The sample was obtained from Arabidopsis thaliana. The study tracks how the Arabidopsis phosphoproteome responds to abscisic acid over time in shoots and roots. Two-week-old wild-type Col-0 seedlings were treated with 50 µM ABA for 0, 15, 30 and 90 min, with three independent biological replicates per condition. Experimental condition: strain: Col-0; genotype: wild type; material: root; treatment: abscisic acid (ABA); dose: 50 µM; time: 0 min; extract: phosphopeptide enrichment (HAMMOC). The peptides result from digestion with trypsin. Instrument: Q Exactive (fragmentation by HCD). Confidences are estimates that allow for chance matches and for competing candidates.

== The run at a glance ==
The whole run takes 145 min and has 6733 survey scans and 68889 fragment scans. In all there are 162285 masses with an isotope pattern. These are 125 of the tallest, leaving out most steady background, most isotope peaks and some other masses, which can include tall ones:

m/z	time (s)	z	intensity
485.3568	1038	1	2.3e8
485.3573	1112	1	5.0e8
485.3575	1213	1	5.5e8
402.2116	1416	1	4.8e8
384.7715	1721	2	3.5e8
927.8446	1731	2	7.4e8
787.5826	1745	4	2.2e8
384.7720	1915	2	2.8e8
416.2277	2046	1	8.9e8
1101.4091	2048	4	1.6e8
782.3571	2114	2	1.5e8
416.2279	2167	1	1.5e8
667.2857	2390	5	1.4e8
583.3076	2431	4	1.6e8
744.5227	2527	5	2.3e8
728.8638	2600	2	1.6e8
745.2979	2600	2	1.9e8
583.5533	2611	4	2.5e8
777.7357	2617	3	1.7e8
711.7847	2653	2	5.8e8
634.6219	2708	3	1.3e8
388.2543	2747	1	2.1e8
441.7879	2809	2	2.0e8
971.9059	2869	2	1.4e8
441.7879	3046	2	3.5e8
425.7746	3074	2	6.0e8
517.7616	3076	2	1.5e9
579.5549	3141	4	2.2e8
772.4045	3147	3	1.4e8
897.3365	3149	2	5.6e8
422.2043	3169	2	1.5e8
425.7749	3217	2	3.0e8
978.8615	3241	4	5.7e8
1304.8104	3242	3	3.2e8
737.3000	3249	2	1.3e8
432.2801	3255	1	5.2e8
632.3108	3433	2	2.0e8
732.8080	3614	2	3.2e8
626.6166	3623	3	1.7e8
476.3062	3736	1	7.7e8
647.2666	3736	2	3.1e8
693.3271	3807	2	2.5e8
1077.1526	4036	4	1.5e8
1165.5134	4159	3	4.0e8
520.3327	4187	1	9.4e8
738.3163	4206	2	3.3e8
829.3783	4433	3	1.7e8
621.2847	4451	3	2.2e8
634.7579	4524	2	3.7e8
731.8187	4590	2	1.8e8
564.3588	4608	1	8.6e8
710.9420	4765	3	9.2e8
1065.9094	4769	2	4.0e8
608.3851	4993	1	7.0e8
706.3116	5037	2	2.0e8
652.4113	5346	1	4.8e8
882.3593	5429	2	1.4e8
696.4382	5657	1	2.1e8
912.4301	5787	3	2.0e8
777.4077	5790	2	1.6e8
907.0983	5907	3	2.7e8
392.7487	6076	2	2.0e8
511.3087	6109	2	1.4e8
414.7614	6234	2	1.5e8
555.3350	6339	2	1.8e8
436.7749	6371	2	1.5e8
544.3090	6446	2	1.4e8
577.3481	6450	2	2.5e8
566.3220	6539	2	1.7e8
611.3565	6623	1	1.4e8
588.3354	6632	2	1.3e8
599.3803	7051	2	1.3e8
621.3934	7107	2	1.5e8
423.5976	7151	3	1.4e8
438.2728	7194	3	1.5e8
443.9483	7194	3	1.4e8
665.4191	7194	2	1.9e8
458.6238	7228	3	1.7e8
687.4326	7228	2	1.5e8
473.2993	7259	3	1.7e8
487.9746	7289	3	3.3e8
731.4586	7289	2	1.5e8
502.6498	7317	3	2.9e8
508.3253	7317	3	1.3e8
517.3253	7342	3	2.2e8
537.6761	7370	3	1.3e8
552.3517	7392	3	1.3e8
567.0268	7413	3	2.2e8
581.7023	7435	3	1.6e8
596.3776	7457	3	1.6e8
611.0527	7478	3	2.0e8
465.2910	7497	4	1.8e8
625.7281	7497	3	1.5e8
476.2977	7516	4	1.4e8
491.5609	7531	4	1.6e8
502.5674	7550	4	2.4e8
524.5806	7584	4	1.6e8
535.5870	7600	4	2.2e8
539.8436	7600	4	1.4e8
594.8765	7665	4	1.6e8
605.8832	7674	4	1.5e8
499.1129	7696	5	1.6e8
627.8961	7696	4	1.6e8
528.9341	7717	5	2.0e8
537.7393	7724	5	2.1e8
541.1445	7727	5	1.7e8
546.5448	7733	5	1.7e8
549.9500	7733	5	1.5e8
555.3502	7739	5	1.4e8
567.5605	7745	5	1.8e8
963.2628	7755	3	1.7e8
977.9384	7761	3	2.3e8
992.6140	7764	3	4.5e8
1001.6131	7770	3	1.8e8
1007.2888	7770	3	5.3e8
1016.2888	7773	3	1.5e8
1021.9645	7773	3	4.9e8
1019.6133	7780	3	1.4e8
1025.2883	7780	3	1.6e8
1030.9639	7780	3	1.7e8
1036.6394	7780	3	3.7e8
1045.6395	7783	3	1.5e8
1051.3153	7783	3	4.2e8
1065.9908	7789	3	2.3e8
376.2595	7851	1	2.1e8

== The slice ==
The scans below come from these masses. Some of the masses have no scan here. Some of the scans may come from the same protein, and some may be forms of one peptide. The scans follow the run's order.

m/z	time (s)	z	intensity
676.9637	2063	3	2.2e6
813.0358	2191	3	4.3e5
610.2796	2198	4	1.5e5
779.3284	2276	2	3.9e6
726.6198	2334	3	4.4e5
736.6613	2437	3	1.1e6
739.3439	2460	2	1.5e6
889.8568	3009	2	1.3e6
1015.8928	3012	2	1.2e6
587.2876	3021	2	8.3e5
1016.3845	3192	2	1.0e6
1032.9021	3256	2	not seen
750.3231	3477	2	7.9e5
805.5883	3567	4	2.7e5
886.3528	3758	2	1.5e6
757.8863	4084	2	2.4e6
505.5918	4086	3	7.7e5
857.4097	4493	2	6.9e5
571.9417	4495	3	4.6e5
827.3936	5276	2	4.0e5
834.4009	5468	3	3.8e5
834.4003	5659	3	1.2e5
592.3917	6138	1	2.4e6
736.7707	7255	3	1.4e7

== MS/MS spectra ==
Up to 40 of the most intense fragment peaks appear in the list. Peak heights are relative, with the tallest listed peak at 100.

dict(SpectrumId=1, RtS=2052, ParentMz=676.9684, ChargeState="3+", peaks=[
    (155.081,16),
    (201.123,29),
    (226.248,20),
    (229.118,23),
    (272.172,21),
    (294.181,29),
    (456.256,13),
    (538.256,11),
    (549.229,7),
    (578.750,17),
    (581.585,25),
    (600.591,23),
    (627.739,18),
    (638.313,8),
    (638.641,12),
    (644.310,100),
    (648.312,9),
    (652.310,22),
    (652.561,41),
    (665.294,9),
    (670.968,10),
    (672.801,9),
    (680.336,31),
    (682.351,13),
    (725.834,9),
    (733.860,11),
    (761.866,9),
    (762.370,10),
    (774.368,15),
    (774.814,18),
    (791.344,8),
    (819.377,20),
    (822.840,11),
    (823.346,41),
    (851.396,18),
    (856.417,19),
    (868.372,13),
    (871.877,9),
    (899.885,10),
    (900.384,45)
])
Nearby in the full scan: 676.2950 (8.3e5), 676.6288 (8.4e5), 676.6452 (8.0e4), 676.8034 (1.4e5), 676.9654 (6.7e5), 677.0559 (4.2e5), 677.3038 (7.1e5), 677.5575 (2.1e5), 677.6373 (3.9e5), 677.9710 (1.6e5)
What each peak is: 294.181 y2, 456.256 b4, 682.351 b6, 856.417 b8, 538.256 y9-98^2, 761.866 b14-98^2, 819.377 b15-98^2, 644.310 precursor-98^3, 670.968 precursor-18^3, 762.370 b14-98^2 isotope
Rank 1: RLGEPESSPS(ph)EKENDFK
ID confidence: probable

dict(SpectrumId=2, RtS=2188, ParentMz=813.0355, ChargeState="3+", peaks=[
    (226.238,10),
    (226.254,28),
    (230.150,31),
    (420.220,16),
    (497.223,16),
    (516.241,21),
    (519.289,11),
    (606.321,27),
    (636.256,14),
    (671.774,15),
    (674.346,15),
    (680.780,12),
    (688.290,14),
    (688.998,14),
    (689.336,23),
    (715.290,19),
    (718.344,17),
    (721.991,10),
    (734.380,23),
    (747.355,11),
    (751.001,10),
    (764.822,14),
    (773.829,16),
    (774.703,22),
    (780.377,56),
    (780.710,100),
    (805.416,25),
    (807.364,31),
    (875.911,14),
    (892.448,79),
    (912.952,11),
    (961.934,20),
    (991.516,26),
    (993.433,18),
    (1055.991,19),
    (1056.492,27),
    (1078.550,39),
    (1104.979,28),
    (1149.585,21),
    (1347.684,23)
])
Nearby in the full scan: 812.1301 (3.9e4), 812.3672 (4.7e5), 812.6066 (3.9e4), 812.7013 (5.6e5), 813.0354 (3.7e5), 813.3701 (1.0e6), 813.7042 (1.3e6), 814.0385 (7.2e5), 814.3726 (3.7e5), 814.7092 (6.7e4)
What each peak is: 420.220 y4, 519.289 y5, 606.321 y6, 734.380 y7, 805.416 y8, 892.448 y9, 991.516 y10, 1078.550 y11, 1149.585 y12, 1347.684 y14, 674.346 y14^2, 875.911 y17^2, 961.934 y19^2, 230.150 b2, 912.952 y19-98^2, 636.256 b12-17^2, 671.774 b13-17^2, 715.290 b14-17^2, 764.822 b15-17^2, 780.377 precursor-98^3, 807.364 precursor-17^3, 780.710 precursor-98^3 isotope
Rank 1: TKGNNGDVHS(ph)PTASVSAQSVSSAR
ID confidence: probable

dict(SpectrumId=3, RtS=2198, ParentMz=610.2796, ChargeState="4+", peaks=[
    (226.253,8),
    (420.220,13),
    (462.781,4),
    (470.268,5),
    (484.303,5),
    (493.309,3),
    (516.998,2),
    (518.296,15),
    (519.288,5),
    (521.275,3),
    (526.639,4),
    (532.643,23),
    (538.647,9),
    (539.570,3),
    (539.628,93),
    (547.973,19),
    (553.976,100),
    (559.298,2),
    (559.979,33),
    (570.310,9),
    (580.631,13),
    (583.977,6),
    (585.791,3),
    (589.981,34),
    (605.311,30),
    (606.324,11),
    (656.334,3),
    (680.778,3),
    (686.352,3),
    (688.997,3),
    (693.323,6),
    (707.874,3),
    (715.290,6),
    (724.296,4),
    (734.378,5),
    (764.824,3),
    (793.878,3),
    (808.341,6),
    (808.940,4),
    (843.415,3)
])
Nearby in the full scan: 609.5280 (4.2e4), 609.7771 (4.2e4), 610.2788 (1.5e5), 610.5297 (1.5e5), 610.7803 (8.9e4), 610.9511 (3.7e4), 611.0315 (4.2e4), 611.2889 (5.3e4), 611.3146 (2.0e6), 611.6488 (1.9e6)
Relative to scan 2, the neutral mass is about 1.00 Da heavier. Shared peaks include that scan's y4, y5, y6 and y7.
What each peak is: 420.220 y4, 519.288 y5, 606.324 y6, 734.378 y7, 680.778 b13^2, 724.296 b14^2, 715.290 b14-18^2, 764.824 b15-18^2, 808.341 b16-18^2
Rank 1: TKGNN(deam)GDVHS(ph)PTASVSAQSVSSAR
ID confidence: favoured
Next best: TKGN(deam)NGDVHS(ph)PTASVSAQSVSSAR (outside chance)

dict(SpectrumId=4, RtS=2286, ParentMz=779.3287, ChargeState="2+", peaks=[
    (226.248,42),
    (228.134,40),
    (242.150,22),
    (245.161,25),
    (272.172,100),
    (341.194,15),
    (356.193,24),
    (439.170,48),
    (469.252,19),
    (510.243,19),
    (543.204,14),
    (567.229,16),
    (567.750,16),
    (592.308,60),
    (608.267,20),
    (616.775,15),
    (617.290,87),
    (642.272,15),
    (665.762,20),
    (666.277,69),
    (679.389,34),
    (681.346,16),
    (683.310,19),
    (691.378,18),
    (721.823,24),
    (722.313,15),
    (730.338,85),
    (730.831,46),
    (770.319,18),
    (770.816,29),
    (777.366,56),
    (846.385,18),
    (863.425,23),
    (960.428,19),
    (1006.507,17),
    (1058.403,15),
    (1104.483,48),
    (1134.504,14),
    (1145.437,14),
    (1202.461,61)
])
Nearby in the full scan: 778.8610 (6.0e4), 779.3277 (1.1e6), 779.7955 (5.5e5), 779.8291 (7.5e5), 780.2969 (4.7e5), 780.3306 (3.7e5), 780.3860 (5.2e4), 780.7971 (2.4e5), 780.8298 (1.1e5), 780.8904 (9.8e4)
What each peak is: 272.172 y2, 439.170 y3, 567.229 y4, 777.366 y6, 1058.403 y8, 1145.437 y9, 1202.461 y10, 665.762 y11^2, 228.134 b3, 356.193 b4, 341.194 y3-98, 469.252 y4-98, 679.389 y6-98, 846.385 y7-98, 960.428 y8-98, 1104.483 y10-98, 616.775 y11-98^2, 683.310 b8-98, 730.338 precursor-98^2, 770.319 precursor-18^2, 770.816 precursor-17^2, 242.150 internal LQ
Rank 1: GGLQGSNS(ph)PIQS(ph)PR
ID confidence: secure

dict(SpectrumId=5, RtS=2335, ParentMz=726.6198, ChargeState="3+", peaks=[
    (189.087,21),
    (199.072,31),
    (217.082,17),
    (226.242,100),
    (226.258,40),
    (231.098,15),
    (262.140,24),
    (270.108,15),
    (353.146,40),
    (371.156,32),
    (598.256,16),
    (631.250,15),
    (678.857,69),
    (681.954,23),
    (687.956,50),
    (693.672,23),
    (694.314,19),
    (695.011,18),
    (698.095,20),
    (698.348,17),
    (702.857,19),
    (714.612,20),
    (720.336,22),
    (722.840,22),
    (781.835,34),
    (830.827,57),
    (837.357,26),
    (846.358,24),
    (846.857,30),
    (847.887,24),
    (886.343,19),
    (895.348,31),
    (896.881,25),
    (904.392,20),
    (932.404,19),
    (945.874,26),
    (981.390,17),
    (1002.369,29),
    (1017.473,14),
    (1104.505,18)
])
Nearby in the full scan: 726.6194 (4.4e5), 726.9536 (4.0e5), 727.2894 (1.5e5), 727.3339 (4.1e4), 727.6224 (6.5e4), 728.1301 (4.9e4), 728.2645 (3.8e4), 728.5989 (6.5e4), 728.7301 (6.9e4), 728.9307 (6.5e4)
What each peak is: 262.140 y2, 720.336 y6, 1002.369 y8, 830.827 y14^2, 895.348 y15^2, 945.874 y16^2, 981.390 y17^2, 217.082 b2, 904.392 y8-98, 1017.473 y9-98, 1104.505 y10-98, 781.835 y14-98^2, 846.358 y15-98^2, 886.343 y15-18^2, 896.881 y16-98^2, 932.404 y17-98^2, 199.072 b2-18, 270.108 b3-18, 371.156 b4-18, 189.087 a2, 231.098 internal TE, 846.857 y15-98^2 isotope
Rank 1: ESATESM(ox)HSSIS(ph)DTEDIDK
ID confidence: probable

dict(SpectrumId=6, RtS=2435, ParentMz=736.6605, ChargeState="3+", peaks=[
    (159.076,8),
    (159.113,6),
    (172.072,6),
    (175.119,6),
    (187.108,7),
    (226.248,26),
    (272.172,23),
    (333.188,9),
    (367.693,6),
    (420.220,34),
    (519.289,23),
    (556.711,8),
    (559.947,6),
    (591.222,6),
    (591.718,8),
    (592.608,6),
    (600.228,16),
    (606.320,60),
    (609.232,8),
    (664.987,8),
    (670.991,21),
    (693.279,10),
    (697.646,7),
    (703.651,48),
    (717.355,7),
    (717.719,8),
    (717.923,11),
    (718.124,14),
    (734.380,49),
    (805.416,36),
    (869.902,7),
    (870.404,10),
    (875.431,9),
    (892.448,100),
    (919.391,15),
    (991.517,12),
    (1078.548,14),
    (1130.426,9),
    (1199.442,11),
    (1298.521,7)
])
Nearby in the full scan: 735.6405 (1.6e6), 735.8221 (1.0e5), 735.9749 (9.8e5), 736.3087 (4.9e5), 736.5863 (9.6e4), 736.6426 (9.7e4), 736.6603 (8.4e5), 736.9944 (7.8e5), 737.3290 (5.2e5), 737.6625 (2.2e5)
Compared with scan 2, the neutral mass is about 229.12 Da lighter. Recurring here: scan 2's y4, y5, y6, y7, y8, y9, y10 and y11.
What each peak is: 175.119 y1, 333.188 y3, 420.220 y4, 519.289 y5, 606.320 y6, 734.380 y7, 367.693 y7^2, 805.416 y8, 892.448 y9, 991.517 y10, 1078.548 y11, 172.072 b2, 1130.426 b11, 609.232 b12^2, 717.355 y7-17, 556.711 b11-18^2, 1199.442 b12-18, 600.228 b12-18^2, 1298.521 b13-18, 693.279 b14-18^2, 159.076 internal AS, 159.113 internal SV-28, 187.108 internal SV
Rank 1: GNNGDVHS(ph)PTASVSAQSVSSAR
ID confidence: probable

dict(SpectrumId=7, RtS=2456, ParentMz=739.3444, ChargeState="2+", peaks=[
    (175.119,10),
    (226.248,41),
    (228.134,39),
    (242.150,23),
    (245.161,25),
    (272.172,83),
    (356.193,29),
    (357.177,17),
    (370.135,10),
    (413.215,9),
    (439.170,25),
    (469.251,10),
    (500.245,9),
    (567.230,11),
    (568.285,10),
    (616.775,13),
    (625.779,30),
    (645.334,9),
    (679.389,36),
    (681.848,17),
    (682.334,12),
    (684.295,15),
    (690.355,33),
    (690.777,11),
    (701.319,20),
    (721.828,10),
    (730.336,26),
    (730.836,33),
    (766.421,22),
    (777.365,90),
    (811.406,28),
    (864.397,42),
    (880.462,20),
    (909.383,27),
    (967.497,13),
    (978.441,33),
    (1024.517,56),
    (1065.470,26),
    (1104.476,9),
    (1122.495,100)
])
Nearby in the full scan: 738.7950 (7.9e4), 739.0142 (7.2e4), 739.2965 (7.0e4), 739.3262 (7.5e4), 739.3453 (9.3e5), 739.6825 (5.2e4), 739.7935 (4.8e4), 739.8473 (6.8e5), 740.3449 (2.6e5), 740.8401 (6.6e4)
Compared with scan 4, the neutral mass is about 79.97 Da lighter. Shared peaks include scan 4's b3, b4, y2, y3, y4 and y6. Moved by the same mass, divided by the ion's charge: scan 4's y8 to 978.441, y9 to 1065.470, y10 to 1122.495, y11^2 to 625.779.
What each peak is: 175.119 y1, 272.172 y2, 439.170 y3, 567.230 y4, 777.365 y6, 864.397 y7, 978.441 y8, 1065.470 y9, 1122.495 y10, 625.779 y11^2, 228.134 b3, 356.193 b4, 413.215 b5, 500.245 b6, 701.319 b8, 469.251 y4-98, 679.389 y6-98, 766.421 y7-98, 880.462 y8-98, 967.497 y9-98, 1024.517 y10-98, 1104.476 y10-18, 616.775 y11-18^2, 684.295 b8-17, 690.355 precursor-98^2, 730.336 precursor-18^2, 730.836 precursor-17^2, 242.150 internal LQ
Rank 1: GGLQGSNSPIQS(ph)PR
ID confidence: secure

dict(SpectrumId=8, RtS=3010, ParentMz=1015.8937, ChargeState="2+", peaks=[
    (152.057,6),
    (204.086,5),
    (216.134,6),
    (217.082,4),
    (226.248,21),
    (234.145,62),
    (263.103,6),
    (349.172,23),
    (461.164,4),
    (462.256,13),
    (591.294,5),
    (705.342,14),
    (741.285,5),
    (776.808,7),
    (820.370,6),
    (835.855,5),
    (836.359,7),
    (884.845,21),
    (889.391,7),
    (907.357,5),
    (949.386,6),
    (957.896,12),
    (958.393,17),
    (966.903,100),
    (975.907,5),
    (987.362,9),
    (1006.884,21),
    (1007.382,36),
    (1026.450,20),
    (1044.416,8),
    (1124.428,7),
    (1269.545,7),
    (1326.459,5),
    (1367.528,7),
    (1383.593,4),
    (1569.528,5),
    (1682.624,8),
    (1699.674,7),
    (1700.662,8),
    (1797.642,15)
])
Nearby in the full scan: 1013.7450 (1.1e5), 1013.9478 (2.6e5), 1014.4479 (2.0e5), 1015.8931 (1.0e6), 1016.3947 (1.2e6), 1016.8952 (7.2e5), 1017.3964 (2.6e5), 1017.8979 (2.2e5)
What each peak is: 234.145 y2, 349.172 y3, 462.256 y4, 591.294 y5, 705.342 y6, 820.370 y7, 987.362 y8, 1124.428 y9, 1367.528 y11, 741.285 y12^2, 776.808 y13^2, 884.845 y15^2, 263.103 b2, 907.357 b8, 1044.416 b9, 1569.528 b13, 1682.624 b14, 1797.642 b15, 216.134 y2-18, 889.391 y8-98, 1026.450 y9-98, 1269.545 y11-98, 1383.593 y12-98, 835.855 y15-98^2, 461.164 b4-18, 1699.674 b15-98, 966.903 precursor-98^2, 1006.884 precursor-18^2, 1007.382 precursor-17^2, 217.082 internal SE, 836.359 y15-98^2 isotope
Rank 1: FDSEANGWHS(ph)DNELDSK
ID confidence: secure

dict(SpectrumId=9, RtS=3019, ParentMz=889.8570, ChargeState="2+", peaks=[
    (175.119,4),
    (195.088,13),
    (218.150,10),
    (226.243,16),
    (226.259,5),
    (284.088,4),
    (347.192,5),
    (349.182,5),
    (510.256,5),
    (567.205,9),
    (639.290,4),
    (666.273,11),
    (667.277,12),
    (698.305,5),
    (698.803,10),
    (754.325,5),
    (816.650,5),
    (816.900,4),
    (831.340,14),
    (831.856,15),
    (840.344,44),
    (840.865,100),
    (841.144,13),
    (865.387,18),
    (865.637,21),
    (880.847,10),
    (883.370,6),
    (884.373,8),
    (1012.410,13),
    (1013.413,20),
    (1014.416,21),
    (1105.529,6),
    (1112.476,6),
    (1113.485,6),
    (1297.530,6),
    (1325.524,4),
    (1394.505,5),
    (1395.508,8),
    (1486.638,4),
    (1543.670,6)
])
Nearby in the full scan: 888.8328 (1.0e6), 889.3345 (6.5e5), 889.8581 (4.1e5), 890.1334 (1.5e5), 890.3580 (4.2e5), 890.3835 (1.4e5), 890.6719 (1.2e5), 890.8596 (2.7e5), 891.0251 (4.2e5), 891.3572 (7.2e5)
What each peak is: 175.119 y1, 349.182 y3, 195.088 b2, 1486.638 y13-98, 1543.670 y14-98, 840.865 precursor-98^2, 880.847 precursor-18^2
Rank 1: HGSS(ph)FFEQEDSVSSR
ID confidence: outside chance
Next best: HGSSFFEQEDS(ph)VSSR (outside chance); HGS(ph)SFFEQEDSVSSR (outside chance)
The doubt is over which residue is modified.

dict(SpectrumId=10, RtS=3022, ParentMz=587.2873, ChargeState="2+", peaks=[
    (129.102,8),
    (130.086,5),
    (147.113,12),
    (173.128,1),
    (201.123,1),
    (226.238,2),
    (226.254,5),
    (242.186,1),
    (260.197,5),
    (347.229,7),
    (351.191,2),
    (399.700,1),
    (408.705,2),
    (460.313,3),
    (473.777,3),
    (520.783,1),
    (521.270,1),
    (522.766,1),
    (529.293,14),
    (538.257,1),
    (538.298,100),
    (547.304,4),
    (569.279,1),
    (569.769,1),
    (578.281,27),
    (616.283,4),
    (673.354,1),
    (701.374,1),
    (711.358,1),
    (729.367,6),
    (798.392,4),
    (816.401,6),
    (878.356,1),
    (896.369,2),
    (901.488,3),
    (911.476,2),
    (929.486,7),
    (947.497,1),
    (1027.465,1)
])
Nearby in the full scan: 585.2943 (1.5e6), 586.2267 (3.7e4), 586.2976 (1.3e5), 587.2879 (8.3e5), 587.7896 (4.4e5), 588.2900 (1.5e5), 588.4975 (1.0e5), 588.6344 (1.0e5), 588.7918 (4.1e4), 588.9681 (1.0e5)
What each peak is: 147.113 y1, 260.197 y2, 347.229 y3, 460.313 y4, 522.766 y8^2, 1027.465 b8, 129.102 y1-18, 130.086 y1-17, 242.186 y2-18, 473.777 y8-98^2, 616.283 b5-98, 729.367 b6-98, 816.401 b7-98, 896.369 b7-18, 408.705 b7-98^2, 929.486 b8-98, 538.298 precursor-98^2, 578.281 precursor-18^2, 173.128 internal LS-28, 201.123 internal LS
Rank 1: ERFNS(ph)LSLK
ID confidence: uncertain
Next best: ERFNS(ph)ISLK (uncertain)
The I/L forms fit the peaks equally well.

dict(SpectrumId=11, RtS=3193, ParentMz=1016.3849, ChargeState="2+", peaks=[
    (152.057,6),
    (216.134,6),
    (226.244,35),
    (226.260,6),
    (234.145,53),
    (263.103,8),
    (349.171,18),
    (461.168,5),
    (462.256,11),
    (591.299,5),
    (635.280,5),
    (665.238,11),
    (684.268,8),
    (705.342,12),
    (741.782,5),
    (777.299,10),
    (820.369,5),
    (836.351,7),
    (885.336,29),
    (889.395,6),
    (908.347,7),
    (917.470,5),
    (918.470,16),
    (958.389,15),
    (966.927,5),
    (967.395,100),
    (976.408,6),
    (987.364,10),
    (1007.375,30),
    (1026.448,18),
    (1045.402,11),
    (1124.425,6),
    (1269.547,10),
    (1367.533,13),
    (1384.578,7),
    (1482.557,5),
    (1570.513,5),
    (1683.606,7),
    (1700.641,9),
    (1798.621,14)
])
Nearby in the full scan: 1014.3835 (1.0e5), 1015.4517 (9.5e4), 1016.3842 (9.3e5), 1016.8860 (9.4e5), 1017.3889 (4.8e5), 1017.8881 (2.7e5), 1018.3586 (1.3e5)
Compared with scan 8, this peptide measures about 0.98 Da heavier. Recurring here: that scan's y3, y4, y5, y6, y7, y8, y9 and y11. Shifted by that mass: scan 8's b8 to 908.347, b9 to 1045.402, b13 to 1570.513, b14 to 1683.606, b15 to 1798.621.
What each peak is: 234.145 y2, 349.171 y3, 462.256 y4, 591.299 y5, 705.342 y6, 820.369 y7, 987.364 y8, 1124.425 y9, 1367.533 y11, 684.268 y11^2, 1482.557 y12, 741.782 y12^2, 777.299 y13^2, 885.336 y15^2, 263.103 b2, 665.238 b6, 908.347 b8, 1045.402 b9, 1570.513 b13, 1683.606 b14, 1798.621 b15, 216.134 y2-18, 889.395 y8-98, 1026.448 y9-98, 1269.547 y11-98, 635.280 y11-98^2, 1384.578 y12-98, 836.351 y15-98^2, 461.168 b4-18, 1700.641 b15-98, 967.395 precursor-98^2, 1007.375 precursor-18^2
Rank 1: FDSEAN(deam)GWHS(ph)DNELDSK
ID confidence: probable

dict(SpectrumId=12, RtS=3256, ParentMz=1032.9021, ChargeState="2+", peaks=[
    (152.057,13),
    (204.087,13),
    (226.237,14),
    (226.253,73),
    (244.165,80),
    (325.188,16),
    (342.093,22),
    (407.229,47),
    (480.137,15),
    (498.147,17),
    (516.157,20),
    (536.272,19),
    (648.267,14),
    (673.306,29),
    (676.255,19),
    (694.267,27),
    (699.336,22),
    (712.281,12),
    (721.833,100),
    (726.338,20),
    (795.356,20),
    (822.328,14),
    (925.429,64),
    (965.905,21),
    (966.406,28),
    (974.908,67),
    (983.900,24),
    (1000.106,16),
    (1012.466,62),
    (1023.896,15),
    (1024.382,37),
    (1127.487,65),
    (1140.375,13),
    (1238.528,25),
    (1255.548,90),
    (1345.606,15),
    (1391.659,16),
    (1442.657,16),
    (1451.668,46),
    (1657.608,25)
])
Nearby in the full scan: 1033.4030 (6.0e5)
What each peak is: 244.165 y2, 407.229 y3, 536.272 y4, 699.336 y5, 925.429 y7, 1012.466 y8, 1127.487 y9, 1255.548 y10, 1451.668 y12, 726.338 y12^2, 1140.375 b10, 1238.528 y10-17, 342.093 b3-18, 516.157 b5-98, 712.281 b7-98, 1023.896 precursor-18^2, 1024.382 precursor-17^2, 325.188 internal PVQ
Rank 1: EDDSS(ph)PVQDSPEYEYPK
ID confidence: favoured
Next best: EDDS(ph)SPVQDSPEYEYPK (outside chance)
The doubt is over which residue is modified.

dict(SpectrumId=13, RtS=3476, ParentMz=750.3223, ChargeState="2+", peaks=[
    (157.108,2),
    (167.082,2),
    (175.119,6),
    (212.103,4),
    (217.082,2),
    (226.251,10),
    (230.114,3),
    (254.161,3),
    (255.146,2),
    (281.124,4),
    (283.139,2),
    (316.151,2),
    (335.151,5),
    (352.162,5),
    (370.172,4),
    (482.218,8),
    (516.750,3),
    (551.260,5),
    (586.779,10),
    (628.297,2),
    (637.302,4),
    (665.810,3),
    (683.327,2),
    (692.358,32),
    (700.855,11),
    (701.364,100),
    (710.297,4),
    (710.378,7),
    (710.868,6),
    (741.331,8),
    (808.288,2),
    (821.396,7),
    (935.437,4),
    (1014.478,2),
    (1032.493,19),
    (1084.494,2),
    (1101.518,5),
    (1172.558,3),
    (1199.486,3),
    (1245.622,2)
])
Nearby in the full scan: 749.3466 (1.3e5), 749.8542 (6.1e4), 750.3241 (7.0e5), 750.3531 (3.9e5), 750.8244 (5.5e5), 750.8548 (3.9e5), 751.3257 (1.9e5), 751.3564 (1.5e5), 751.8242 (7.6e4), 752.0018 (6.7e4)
What each peak is: 175.119 y1, 335.151 y2, 482.218 y3, 692.358 y5, 821.396 y6, 935.437 y7, 1032.493 y8, 516.750 y8^2, 1199.486 y9, 230.114 b3, 808.288 b8, 157.108 y1-18, 1014.478 y8-18, 1101.518 y9-98, 551.260 y9-98^2, 1172.558 y10-98, 586.779 y10-98^2, 637.302 y11-98^2, 665.810 y12-98^2, 212.103 b3-18, 283.139 b4-18, 370.172 b5-98
Rank 1: AGTAS(ph)PNEPIFC(cam)R
ID confidence: secure

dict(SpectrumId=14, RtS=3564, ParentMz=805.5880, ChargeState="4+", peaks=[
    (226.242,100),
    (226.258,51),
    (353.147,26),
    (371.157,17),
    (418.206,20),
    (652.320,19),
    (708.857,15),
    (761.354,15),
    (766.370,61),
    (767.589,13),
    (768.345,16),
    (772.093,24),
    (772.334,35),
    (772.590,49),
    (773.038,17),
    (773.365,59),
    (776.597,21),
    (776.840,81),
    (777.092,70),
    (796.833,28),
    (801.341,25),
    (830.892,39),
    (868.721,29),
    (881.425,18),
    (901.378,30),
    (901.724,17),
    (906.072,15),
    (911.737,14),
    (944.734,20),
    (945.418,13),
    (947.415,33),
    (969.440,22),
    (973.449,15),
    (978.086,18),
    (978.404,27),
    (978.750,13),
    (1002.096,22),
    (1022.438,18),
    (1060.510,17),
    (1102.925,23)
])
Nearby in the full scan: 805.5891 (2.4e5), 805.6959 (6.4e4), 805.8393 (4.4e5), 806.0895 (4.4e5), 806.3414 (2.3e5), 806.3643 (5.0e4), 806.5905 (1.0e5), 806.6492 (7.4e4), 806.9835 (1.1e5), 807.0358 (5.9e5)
What each peak is: 418.206 y4, 761.354 y7, 947.415 y9, 1060.510 y10, 652.320 y12^2, 708.857 y13^2, 766.370 y14^2, 830.892 y15^2, 881.425 y16^2, 1022.438 y18^2, 901.378 y24^3, 978.086 y26^3, 973.449 y18-98^2, 371.157 b4-18, 801.341 precursor-17^4
Rank 1: ESATESM(ox)HSSIS(ph)DTEDIDKLGENTQGEGR
ID confidence: uncertain
Next best: ESATESM(ox)HSS(ph)ISDTEDIDKLGENTQGEGR (outside chance); ESATESM(ox)HS(ph)SISDTEDIDKLGENTQGEGR (outside chance); ES(ph)ATESM(ox)HSSISDTEDIDKLGENTQGEGR (outside chance)
The doubt is over which residue is modified.

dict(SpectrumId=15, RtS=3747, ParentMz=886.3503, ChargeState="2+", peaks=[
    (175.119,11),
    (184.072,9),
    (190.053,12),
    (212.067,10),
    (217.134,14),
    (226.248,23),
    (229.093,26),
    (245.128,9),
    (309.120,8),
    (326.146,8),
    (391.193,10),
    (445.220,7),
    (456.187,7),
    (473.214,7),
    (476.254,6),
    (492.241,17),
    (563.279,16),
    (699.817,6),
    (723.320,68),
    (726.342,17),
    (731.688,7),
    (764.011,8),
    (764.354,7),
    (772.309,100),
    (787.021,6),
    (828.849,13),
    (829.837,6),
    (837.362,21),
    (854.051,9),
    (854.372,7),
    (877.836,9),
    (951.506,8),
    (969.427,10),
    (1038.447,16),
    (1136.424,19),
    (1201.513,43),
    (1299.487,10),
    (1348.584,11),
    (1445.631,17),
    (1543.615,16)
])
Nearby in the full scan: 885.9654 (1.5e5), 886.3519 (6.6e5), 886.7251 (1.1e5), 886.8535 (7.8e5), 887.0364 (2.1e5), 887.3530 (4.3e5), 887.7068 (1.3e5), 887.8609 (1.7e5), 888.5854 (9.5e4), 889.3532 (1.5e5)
What each peak is: 175.119 y1, 391.193 y3, 492.241 y4, 563.279 y5, 726.342 y6, 969.427 y8, 1136.424 y9, 1299.487 y10, 1543.615 y12, 772.309 y12^2, 229.093 b2, 326.146 b3, 473.214 b4, 1038.447 y9-98, 1201.513 y10-98, 1348.584 y11-98, 1445.631 y12-98, 723.320 y12-98^2, 212.067 b2-17, 309.120 b3-17, 456.187 b4-17, 445.220 a4, 837.362 precursor-98^2, 877.836 precursor-17^2, 217.134 internal PF-28, 245.128 internal PF
Rank 1: NNPFYS(ph)NEYATTDR
ID confidence: secure

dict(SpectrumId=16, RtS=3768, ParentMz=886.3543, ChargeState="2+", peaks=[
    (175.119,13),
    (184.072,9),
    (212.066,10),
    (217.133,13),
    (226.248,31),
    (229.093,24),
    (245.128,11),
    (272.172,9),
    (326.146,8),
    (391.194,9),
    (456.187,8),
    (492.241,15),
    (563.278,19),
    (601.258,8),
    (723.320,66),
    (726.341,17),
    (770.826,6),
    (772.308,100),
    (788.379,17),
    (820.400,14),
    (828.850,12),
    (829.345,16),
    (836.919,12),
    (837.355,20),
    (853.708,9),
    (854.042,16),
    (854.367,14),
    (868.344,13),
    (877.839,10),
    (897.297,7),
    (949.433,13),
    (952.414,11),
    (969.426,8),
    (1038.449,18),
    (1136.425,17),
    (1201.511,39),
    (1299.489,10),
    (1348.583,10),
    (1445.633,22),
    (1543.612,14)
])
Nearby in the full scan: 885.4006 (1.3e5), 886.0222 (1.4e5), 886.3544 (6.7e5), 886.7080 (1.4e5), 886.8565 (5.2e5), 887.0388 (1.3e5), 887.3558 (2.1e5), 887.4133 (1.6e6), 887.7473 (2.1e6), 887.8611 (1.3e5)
The same precursor as scan 15 and at about the same time. The peaks in common include that scan's y4, y5, y6, y8, y9, y10, y12 and y12^2.
What each peak is: 175.119 y1, 391.194 y3, 492.241 y4, 563.278 y5, 726.341 y6, 969.426 y8, 1136.425 y9, 1299.489 y10, 1543.612 y12, 772.308 y12^2, 229.093 b2, 326.146 b3, 1038.449 y9-98, 1201.511 y10-98, 601.258 y10-98^2, 1348.583 y11-98, 1445.633 y12-98, 723.320 y12-98^2, 212.066 b2-17, 456.187 b4-17, 877.839 precursor-17^2, 217.133 internal PF-28, 245.128 internal PF
Rank 1: NNPFYS(ph)NEYATTDR
ID confidence: secure

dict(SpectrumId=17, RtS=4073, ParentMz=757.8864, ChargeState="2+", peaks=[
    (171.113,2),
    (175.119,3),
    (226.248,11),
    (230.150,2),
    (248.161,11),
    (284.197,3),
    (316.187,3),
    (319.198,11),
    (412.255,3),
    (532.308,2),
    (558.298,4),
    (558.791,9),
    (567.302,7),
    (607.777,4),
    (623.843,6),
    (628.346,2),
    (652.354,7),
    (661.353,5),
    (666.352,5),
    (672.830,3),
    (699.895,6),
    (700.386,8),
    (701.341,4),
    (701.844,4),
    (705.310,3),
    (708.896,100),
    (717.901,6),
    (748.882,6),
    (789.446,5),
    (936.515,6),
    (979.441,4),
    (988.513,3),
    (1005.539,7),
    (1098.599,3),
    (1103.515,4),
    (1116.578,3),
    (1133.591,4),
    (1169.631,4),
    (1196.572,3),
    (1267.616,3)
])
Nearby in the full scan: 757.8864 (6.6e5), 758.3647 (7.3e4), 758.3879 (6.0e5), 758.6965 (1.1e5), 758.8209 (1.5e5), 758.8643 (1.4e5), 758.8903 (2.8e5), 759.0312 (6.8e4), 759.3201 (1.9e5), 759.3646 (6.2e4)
What each peak is: 248.161 y2, 319.198 y3, 532.308 y5, 661.353 y6, 789.446 y7, 936.515 y8, 1103.515 y9, 672.830 y11^2, 701.341 y12^2, 171.113 b2, 284.197 b3, 412.255 b4, 1196.572 b10, 1267.616 b11, 230.150 y2-18, 1005.539 y9-98, 1133.591 y10-98, 567.302 y10-98^2, 607.777 y10-17^2, 623.843 y11-98^2, 652.354 y12-98^2, 628.346 b6-98, 1098.599 b10-98, 1169.631 b11-98, 708.896 precursor-98^2, 748.882 precursor-18^2, 701.844 y12^2 isotope
Rank 1: LGIQS(ph)FKENVATK
ID confidence: secure

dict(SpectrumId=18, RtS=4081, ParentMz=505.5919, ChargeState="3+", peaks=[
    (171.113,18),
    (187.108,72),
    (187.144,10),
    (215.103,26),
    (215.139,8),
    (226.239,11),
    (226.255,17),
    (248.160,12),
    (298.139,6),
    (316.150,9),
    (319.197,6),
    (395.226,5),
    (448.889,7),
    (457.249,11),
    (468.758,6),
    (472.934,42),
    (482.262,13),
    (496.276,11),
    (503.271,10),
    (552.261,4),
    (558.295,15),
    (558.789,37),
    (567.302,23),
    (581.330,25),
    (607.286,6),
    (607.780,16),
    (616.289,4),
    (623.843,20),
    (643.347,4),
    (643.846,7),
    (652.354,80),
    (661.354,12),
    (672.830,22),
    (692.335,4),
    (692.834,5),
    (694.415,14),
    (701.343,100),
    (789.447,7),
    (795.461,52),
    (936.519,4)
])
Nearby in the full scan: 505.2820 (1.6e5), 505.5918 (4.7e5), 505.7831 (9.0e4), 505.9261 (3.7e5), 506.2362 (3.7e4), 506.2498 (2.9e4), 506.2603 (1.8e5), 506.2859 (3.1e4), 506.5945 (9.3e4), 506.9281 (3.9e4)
The same neutral mass as scan 17, in a different charge state and at about the same time. Recurring here: that scan's b2, y2, y3, y6, y7, y8, y11^2 and y12^2.
What each peak is: 248.160 y2, 319.197 y3, 661.354 y6, 789.447 y7, 395.226 y7^2, 936.519 y8, 468.758 y8^2, 552.261 y9^2, 616.289 y10^2, 672.830 y11^2, 448.889 y11^3, 701.343 y12^2, 171.113 b2, 643.347 y6-18, 503.271 y9-98^2, 567.302 y10-98^2, 607.286 y10-18^2, 607.780 y10-17^2, 623.843 y11-98^2, 652.354 y12-98^2, 692.335 y12-18^2, 692.834 y12-17^2, 472.934 precursor-98^3
Rank 1: LGIQS(ph)FKENVATK
ID confidence: secure

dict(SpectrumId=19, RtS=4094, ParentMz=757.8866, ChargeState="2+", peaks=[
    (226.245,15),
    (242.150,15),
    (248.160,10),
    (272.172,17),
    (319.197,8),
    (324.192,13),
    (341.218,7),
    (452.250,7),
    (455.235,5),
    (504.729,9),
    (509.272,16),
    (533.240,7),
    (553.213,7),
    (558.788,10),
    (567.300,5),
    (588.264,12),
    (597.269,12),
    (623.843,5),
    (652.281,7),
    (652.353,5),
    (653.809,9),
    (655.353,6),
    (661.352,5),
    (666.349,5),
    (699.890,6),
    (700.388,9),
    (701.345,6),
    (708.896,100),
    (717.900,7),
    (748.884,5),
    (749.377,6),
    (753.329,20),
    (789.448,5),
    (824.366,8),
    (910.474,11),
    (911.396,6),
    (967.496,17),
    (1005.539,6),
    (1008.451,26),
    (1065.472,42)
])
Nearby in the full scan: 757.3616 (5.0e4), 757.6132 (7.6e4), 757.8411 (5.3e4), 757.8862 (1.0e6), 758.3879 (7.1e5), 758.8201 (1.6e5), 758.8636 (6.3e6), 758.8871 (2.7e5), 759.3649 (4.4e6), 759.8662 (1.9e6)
The same precursor as scan 17 and at about the same time. The peaks in common include that scan's y2, y3, y6, y7 and y12^2.
What each peak is: 248.160 y2, 319.197 y3, 661.352 y6, 789.448 y7, 701.345 y12^2, 1005.539 y9-98, 567.300 y10-98^2, 623.843 y11-98^2, 652.353 y12-98^2, 708.896 precursor-98^2, 748.884 precursor-18^2, 749.377 precursor-17^2
Rank 1: LGIQS(ph)FKENVATK
ID confidence: secure

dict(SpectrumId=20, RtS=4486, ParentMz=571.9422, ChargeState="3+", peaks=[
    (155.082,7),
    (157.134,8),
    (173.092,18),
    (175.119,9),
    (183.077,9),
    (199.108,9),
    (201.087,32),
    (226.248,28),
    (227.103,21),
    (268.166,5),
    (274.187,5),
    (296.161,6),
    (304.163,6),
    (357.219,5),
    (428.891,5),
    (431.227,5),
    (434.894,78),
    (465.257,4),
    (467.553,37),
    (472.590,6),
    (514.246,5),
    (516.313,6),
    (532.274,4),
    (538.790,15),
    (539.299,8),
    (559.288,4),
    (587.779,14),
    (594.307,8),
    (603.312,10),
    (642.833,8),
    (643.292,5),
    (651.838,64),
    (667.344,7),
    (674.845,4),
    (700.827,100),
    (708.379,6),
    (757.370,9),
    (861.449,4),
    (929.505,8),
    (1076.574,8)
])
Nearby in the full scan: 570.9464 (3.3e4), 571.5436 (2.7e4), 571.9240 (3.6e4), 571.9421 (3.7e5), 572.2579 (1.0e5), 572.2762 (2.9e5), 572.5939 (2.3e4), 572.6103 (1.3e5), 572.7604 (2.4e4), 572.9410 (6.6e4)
What each peak is: 175.119 y1, 274.187 y2, 516.313 y4, 514.246 y8^2, 587.779 y9^2, 700.827 y11^2, 467.553 y11^3, 757.370 y12^2, 201.087 b2, 357.219 y6-98^2, 929.505 y8-98, 465.257 y8-98^2, 1076.574 y9-98, 538.790 y9-98^2, 603.312 y10-98^2, 643.292 y10-18^2, 651.838 y11-98^2, 708.379 y12-98^2, 183.077 b2-18, 296.161 b3-18, 173.092 a2, 199.108 internal PE-28, 227.103 internal PE
Rank 1: EALPEFSES(ph)KEIVR
ID confidence: probable
Next best: EALPEFS(ph)ESKEIVR (outside chance)
The doubt is over which residue is modified.

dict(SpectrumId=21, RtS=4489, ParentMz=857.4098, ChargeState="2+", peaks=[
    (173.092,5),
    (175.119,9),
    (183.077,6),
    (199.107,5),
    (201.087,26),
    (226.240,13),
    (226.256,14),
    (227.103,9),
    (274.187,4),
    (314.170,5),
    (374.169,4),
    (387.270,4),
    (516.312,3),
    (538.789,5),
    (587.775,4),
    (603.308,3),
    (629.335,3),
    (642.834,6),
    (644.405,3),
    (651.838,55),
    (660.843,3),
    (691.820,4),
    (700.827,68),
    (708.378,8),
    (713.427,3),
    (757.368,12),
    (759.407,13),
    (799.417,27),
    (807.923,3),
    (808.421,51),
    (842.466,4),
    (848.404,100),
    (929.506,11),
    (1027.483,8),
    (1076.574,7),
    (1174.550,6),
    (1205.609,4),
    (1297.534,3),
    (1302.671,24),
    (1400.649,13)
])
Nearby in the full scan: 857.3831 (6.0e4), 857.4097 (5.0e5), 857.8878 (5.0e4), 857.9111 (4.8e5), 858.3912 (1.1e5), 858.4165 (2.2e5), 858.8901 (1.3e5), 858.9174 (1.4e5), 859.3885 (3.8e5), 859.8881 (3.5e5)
Same neutral mass as scan 20, at another charge and at about the same time. Shared peaks include scan 20's b2, y1, y2, y4, y9^2, y11^2 and y12^2.
What each peak is: 175.119 y1, 274.187 y2, 387.270 y3, 516.312 y4, 644.405 y5, 1027.483 y8, 1174.550 y9, 587.775 y9^2, 1400.649 y11, 700.827 y11^2, 757.368 y12^2, 201.087 b2, 314.170 b3, 713.427 y6-98, 842.466 y7-98, 929.506 y8-98, 1076.574 y9-98, 538.789 y9-98^2, 1205.609 y10-98, 603.308 y10-98^2, 1302.671 y11-98, 651.838 y11-98^2, 691.820 y11-18^2, 708.378 y12-98^2, 183.077 b2-18, 173.092 a2, 808.421 precursor-98^2, 848.404 precursor-18^2, 199.107 internal PE-28, 227.103 internal PE, 374.169 internal PEF
Rank 1: EALPEFSES(ph)KEIVR
ID confidence: favoured
Next best: EALPEFS(ph)ESKEIVR (outside chance)
The doubt is over which residue is modified.

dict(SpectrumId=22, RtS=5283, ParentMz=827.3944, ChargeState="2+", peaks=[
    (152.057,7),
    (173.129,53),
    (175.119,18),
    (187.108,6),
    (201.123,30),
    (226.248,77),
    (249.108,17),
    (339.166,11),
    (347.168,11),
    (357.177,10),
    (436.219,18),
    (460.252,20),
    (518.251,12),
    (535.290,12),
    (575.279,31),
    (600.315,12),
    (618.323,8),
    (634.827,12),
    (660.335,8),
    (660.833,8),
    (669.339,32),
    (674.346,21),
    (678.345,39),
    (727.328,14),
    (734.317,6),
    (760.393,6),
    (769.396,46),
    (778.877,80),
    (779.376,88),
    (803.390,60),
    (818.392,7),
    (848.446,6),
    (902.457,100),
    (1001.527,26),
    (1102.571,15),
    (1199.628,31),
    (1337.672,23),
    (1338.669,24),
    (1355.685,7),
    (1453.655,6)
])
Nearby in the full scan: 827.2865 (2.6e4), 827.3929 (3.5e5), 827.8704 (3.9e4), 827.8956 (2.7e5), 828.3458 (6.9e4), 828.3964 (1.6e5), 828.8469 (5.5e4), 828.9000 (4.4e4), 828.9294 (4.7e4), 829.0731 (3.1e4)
What each peak is: 175.119 y1, 347.168 y3, 460.252 y4, 575.279 y5, 674.346 y6, 803.390 y7, 902.457 y8, 1001.527 y9, 1102.571 y10, 1199.628 y11, 600.315 y11^2, 1453.655 y13, 727.328 y13^2, 201.123 b2, 634.827 y12-98^2, 1355.685 y13-98, 678.345 y13-98^2, 357.177 b4-98, 734.317 b7-18, 173.129 a2, 818.392 precursor-18^2
Rank 1: SISS(ph)PTVVEVDLGDR
ID confidence: secure

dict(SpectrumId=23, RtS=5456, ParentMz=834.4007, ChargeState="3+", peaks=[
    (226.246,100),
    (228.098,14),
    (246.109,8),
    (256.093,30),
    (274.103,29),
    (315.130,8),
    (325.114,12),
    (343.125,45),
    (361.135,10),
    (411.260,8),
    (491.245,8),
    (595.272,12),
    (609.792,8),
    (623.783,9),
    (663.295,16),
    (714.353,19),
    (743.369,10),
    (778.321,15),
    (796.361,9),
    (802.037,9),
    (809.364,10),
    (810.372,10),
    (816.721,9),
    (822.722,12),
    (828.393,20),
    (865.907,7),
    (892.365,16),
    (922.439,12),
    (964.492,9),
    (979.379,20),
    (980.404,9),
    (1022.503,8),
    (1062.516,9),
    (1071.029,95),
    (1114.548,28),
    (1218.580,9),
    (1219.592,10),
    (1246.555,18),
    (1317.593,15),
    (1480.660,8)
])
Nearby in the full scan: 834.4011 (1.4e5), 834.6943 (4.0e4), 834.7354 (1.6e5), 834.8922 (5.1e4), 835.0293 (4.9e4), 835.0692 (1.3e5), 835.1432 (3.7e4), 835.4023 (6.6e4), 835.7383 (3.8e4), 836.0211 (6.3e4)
What each peak is: 491.245 y4, 663.295 y6, 778.321 y7, 892.365 y8, 595.272 y11^2, 1246.555 y12, 623.783 y12^2, 1317.593 y13, 1480.660 y14, 809.364 y15^2, 865.907 y16^2, 922.439 y17^2, 1022.503 y19^2, 1071.029 y20^2, 1114.548 y21^2, 743.369 y21^3, 274.103 b3, 361.135 b4, 1062.516 y20-17^2, 256.093 b3-18, 343.125 b4-18, 246.109 a3, 828.393 precursor-18^3, 411.260 internal PSLL
Rank 1: DGTSPSLLIHYAGPLSNN(deam)GDSQEK
ID confidence: secure

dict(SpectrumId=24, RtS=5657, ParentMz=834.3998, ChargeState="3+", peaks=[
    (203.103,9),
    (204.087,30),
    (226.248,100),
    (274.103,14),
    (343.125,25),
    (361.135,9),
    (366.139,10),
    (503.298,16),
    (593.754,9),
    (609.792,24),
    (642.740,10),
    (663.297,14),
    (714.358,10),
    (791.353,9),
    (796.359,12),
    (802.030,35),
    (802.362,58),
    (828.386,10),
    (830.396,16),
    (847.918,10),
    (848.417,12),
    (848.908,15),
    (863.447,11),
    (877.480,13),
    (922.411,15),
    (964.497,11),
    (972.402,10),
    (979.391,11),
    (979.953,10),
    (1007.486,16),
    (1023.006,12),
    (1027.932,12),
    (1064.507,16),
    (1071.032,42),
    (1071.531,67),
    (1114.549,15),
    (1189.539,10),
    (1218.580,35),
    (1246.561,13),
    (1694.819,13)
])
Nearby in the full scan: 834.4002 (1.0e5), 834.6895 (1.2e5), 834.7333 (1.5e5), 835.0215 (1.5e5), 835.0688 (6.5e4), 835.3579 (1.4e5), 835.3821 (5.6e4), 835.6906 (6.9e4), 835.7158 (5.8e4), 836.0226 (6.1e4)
Same precursor as scan 23, but 3 min later. Shared peaks include that scan's b3, b4, y6, y12, y20^2 and y21^2.
What each peak is: 663.297 y6, 979.391 y9, 1189.539 y11, 1246.561 y12, 1071.032 y20^2, 1114.549 y21^2, 274.103 b3, 361.135 b4, 343.125 b4-18, 828.386 precursor-18^3, 1071.531 y20^2 isotope
Rank 1: DGTSPSLLIHYAGPLSNN(deam)GDSQEK
ID confidence: favoured
Next best: DGTSPSLLIHYAGPLSN(deam)NGDSQEK (outside chance)
The doubt is over which residue is modified.

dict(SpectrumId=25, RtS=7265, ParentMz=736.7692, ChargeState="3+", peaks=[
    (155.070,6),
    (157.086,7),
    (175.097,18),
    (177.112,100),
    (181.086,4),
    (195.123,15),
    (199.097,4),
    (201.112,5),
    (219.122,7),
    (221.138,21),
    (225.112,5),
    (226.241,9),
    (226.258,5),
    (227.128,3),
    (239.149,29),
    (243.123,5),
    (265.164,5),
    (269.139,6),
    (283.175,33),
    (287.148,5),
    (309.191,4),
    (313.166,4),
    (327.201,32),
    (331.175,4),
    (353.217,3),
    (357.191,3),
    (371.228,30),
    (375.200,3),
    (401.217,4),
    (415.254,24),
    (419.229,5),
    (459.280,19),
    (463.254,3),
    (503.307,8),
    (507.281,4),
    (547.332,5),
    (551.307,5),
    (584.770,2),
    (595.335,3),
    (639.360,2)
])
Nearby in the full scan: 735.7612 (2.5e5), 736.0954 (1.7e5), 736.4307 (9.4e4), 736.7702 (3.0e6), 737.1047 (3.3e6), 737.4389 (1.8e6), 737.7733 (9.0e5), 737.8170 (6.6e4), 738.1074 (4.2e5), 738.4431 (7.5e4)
What each peak is: none
Rank 1: no confident match

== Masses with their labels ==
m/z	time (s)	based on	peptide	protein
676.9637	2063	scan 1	RLGEPESSPS(ph)EKENDFK	hypothetical protein (A0A7G2E6M3)
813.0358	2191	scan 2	TKGNNGDVHS(ph)PTASVSAQSVSSAR	EXO84B
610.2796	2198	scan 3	TKGNN(deam)GDVHS(ph)PTASVSAQSVSSAR (uncertain)	EXO84B
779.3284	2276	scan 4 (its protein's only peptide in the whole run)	GGLQGSNS(ph)PIQS(ph)PR	hypothetical protein (A0A7G2EEC1) (rests on one peptide)
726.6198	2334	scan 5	ESATESM(ox)HSSIS(ph)DTEDIDK	hypothetical protein (A0A7G2E6M3)
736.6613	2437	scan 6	GNNGDVHS(ph)PTASVSAQSVSSAR	EXO84B
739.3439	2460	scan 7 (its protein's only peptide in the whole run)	GGLQGSNSPIQS(ph)PR	hypothetical protein (A0A7G2EEC1) (rests on one peptide)
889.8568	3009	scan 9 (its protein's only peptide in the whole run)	HGSS(ph)FFEQEDSVSSR (site uncertain)	RTNLB8 (rests on one peptide)
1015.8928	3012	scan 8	FDSEANGWHS(ph)DNELDSK	hypothetical protein (A0A7G2E6M3)
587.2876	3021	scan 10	ERFNS(ph)LSLK (I or L uncertain)	CPK7 (or a close relative)
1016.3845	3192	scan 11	FDSEAN(deam)GWHS(ph)DNELDSK	hypothetical protein (A0A7G2E6M3)
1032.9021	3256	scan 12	EDDSS(ph)PVQDSPEYEYPK (site uncertain)	TRS120
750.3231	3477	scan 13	AGTAS(ph)PNEPIFC(cam)R	TRS120
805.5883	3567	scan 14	ESATESM(ox)HSSIS(ph)DTEDIDKLGENTQGEGR (only a guess)	hypothetical protein (A0A7G2E6M3), if the peptide is right
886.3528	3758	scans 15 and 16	NNPFYS(ph)NEYATTDR	CPK7
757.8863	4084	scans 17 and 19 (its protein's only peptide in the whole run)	LGIQS(ph)FKENVATK	LMBR1-like membrane protein (A0A178UC82) (rests on one peptide)
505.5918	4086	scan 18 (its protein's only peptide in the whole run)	LGIQS(ph)FKENVATK	LMBR1-like membrane protein (A0A178UC82) (rests on one peptide)
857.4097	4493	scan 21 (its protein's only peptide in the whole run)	EALPEFSES(ph)KEIVR (site uncertain)	Transmembrane protein (A0A654EX54) (rests on one peptide)
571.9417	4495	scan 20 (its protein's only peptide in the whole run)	EALPEFSES(ph)KEIVR (site uncertain)	Transmembrane protein (A0A654EX54) (rests on one peptide)
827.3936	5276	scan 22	SISS(ph)PTVVEVDLGDR	DHQS
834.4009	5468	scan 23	DGTSPSLLIHYAGPLSNN(deam)GDSQEK	TRS120
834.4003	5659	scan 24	DGTSPSLLIHYAGPLSNN(deam)GDSQEK (site uncertain)	TRS120
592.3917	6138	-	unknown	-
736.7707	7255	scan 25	probably a PEG-type polymer or detergent, one of a series 44.026 Da apart in neutral mass	-

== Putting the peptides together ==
- Scans 1, 5, 8 and 11: 3 peptides of hypothetical protein (AT9943_LOCUS6838, A0A7G2E6M3). These scans cover residues 691-709, 720-736 and 745-761 of its 994 residues. Scan 14 may belong here too.
- Scans 2, 3 and 6: 2 peptides of Exocyst complex component EXO84B (EXO84B, Q9LTB0). These scans cover residues 724-747 of its 752 residues.
- Scans 10, 15 and 16: 2 peptides of Calcium-dependent protein kinase 7 (CPK7, Q38873). These scans cover residues 24-37 and 514-522 of its 535 residues. 1 of the peptides could also come from a close relative.
- Scans 12, 13, 23 and 24: 3 peptides of Trafficking protein particle complex II-specific subunit 120 homolog (TRS120, Q9FY61). These scans cover residues 799-822, 919-935 and 1161-1173 of its 1186 residues.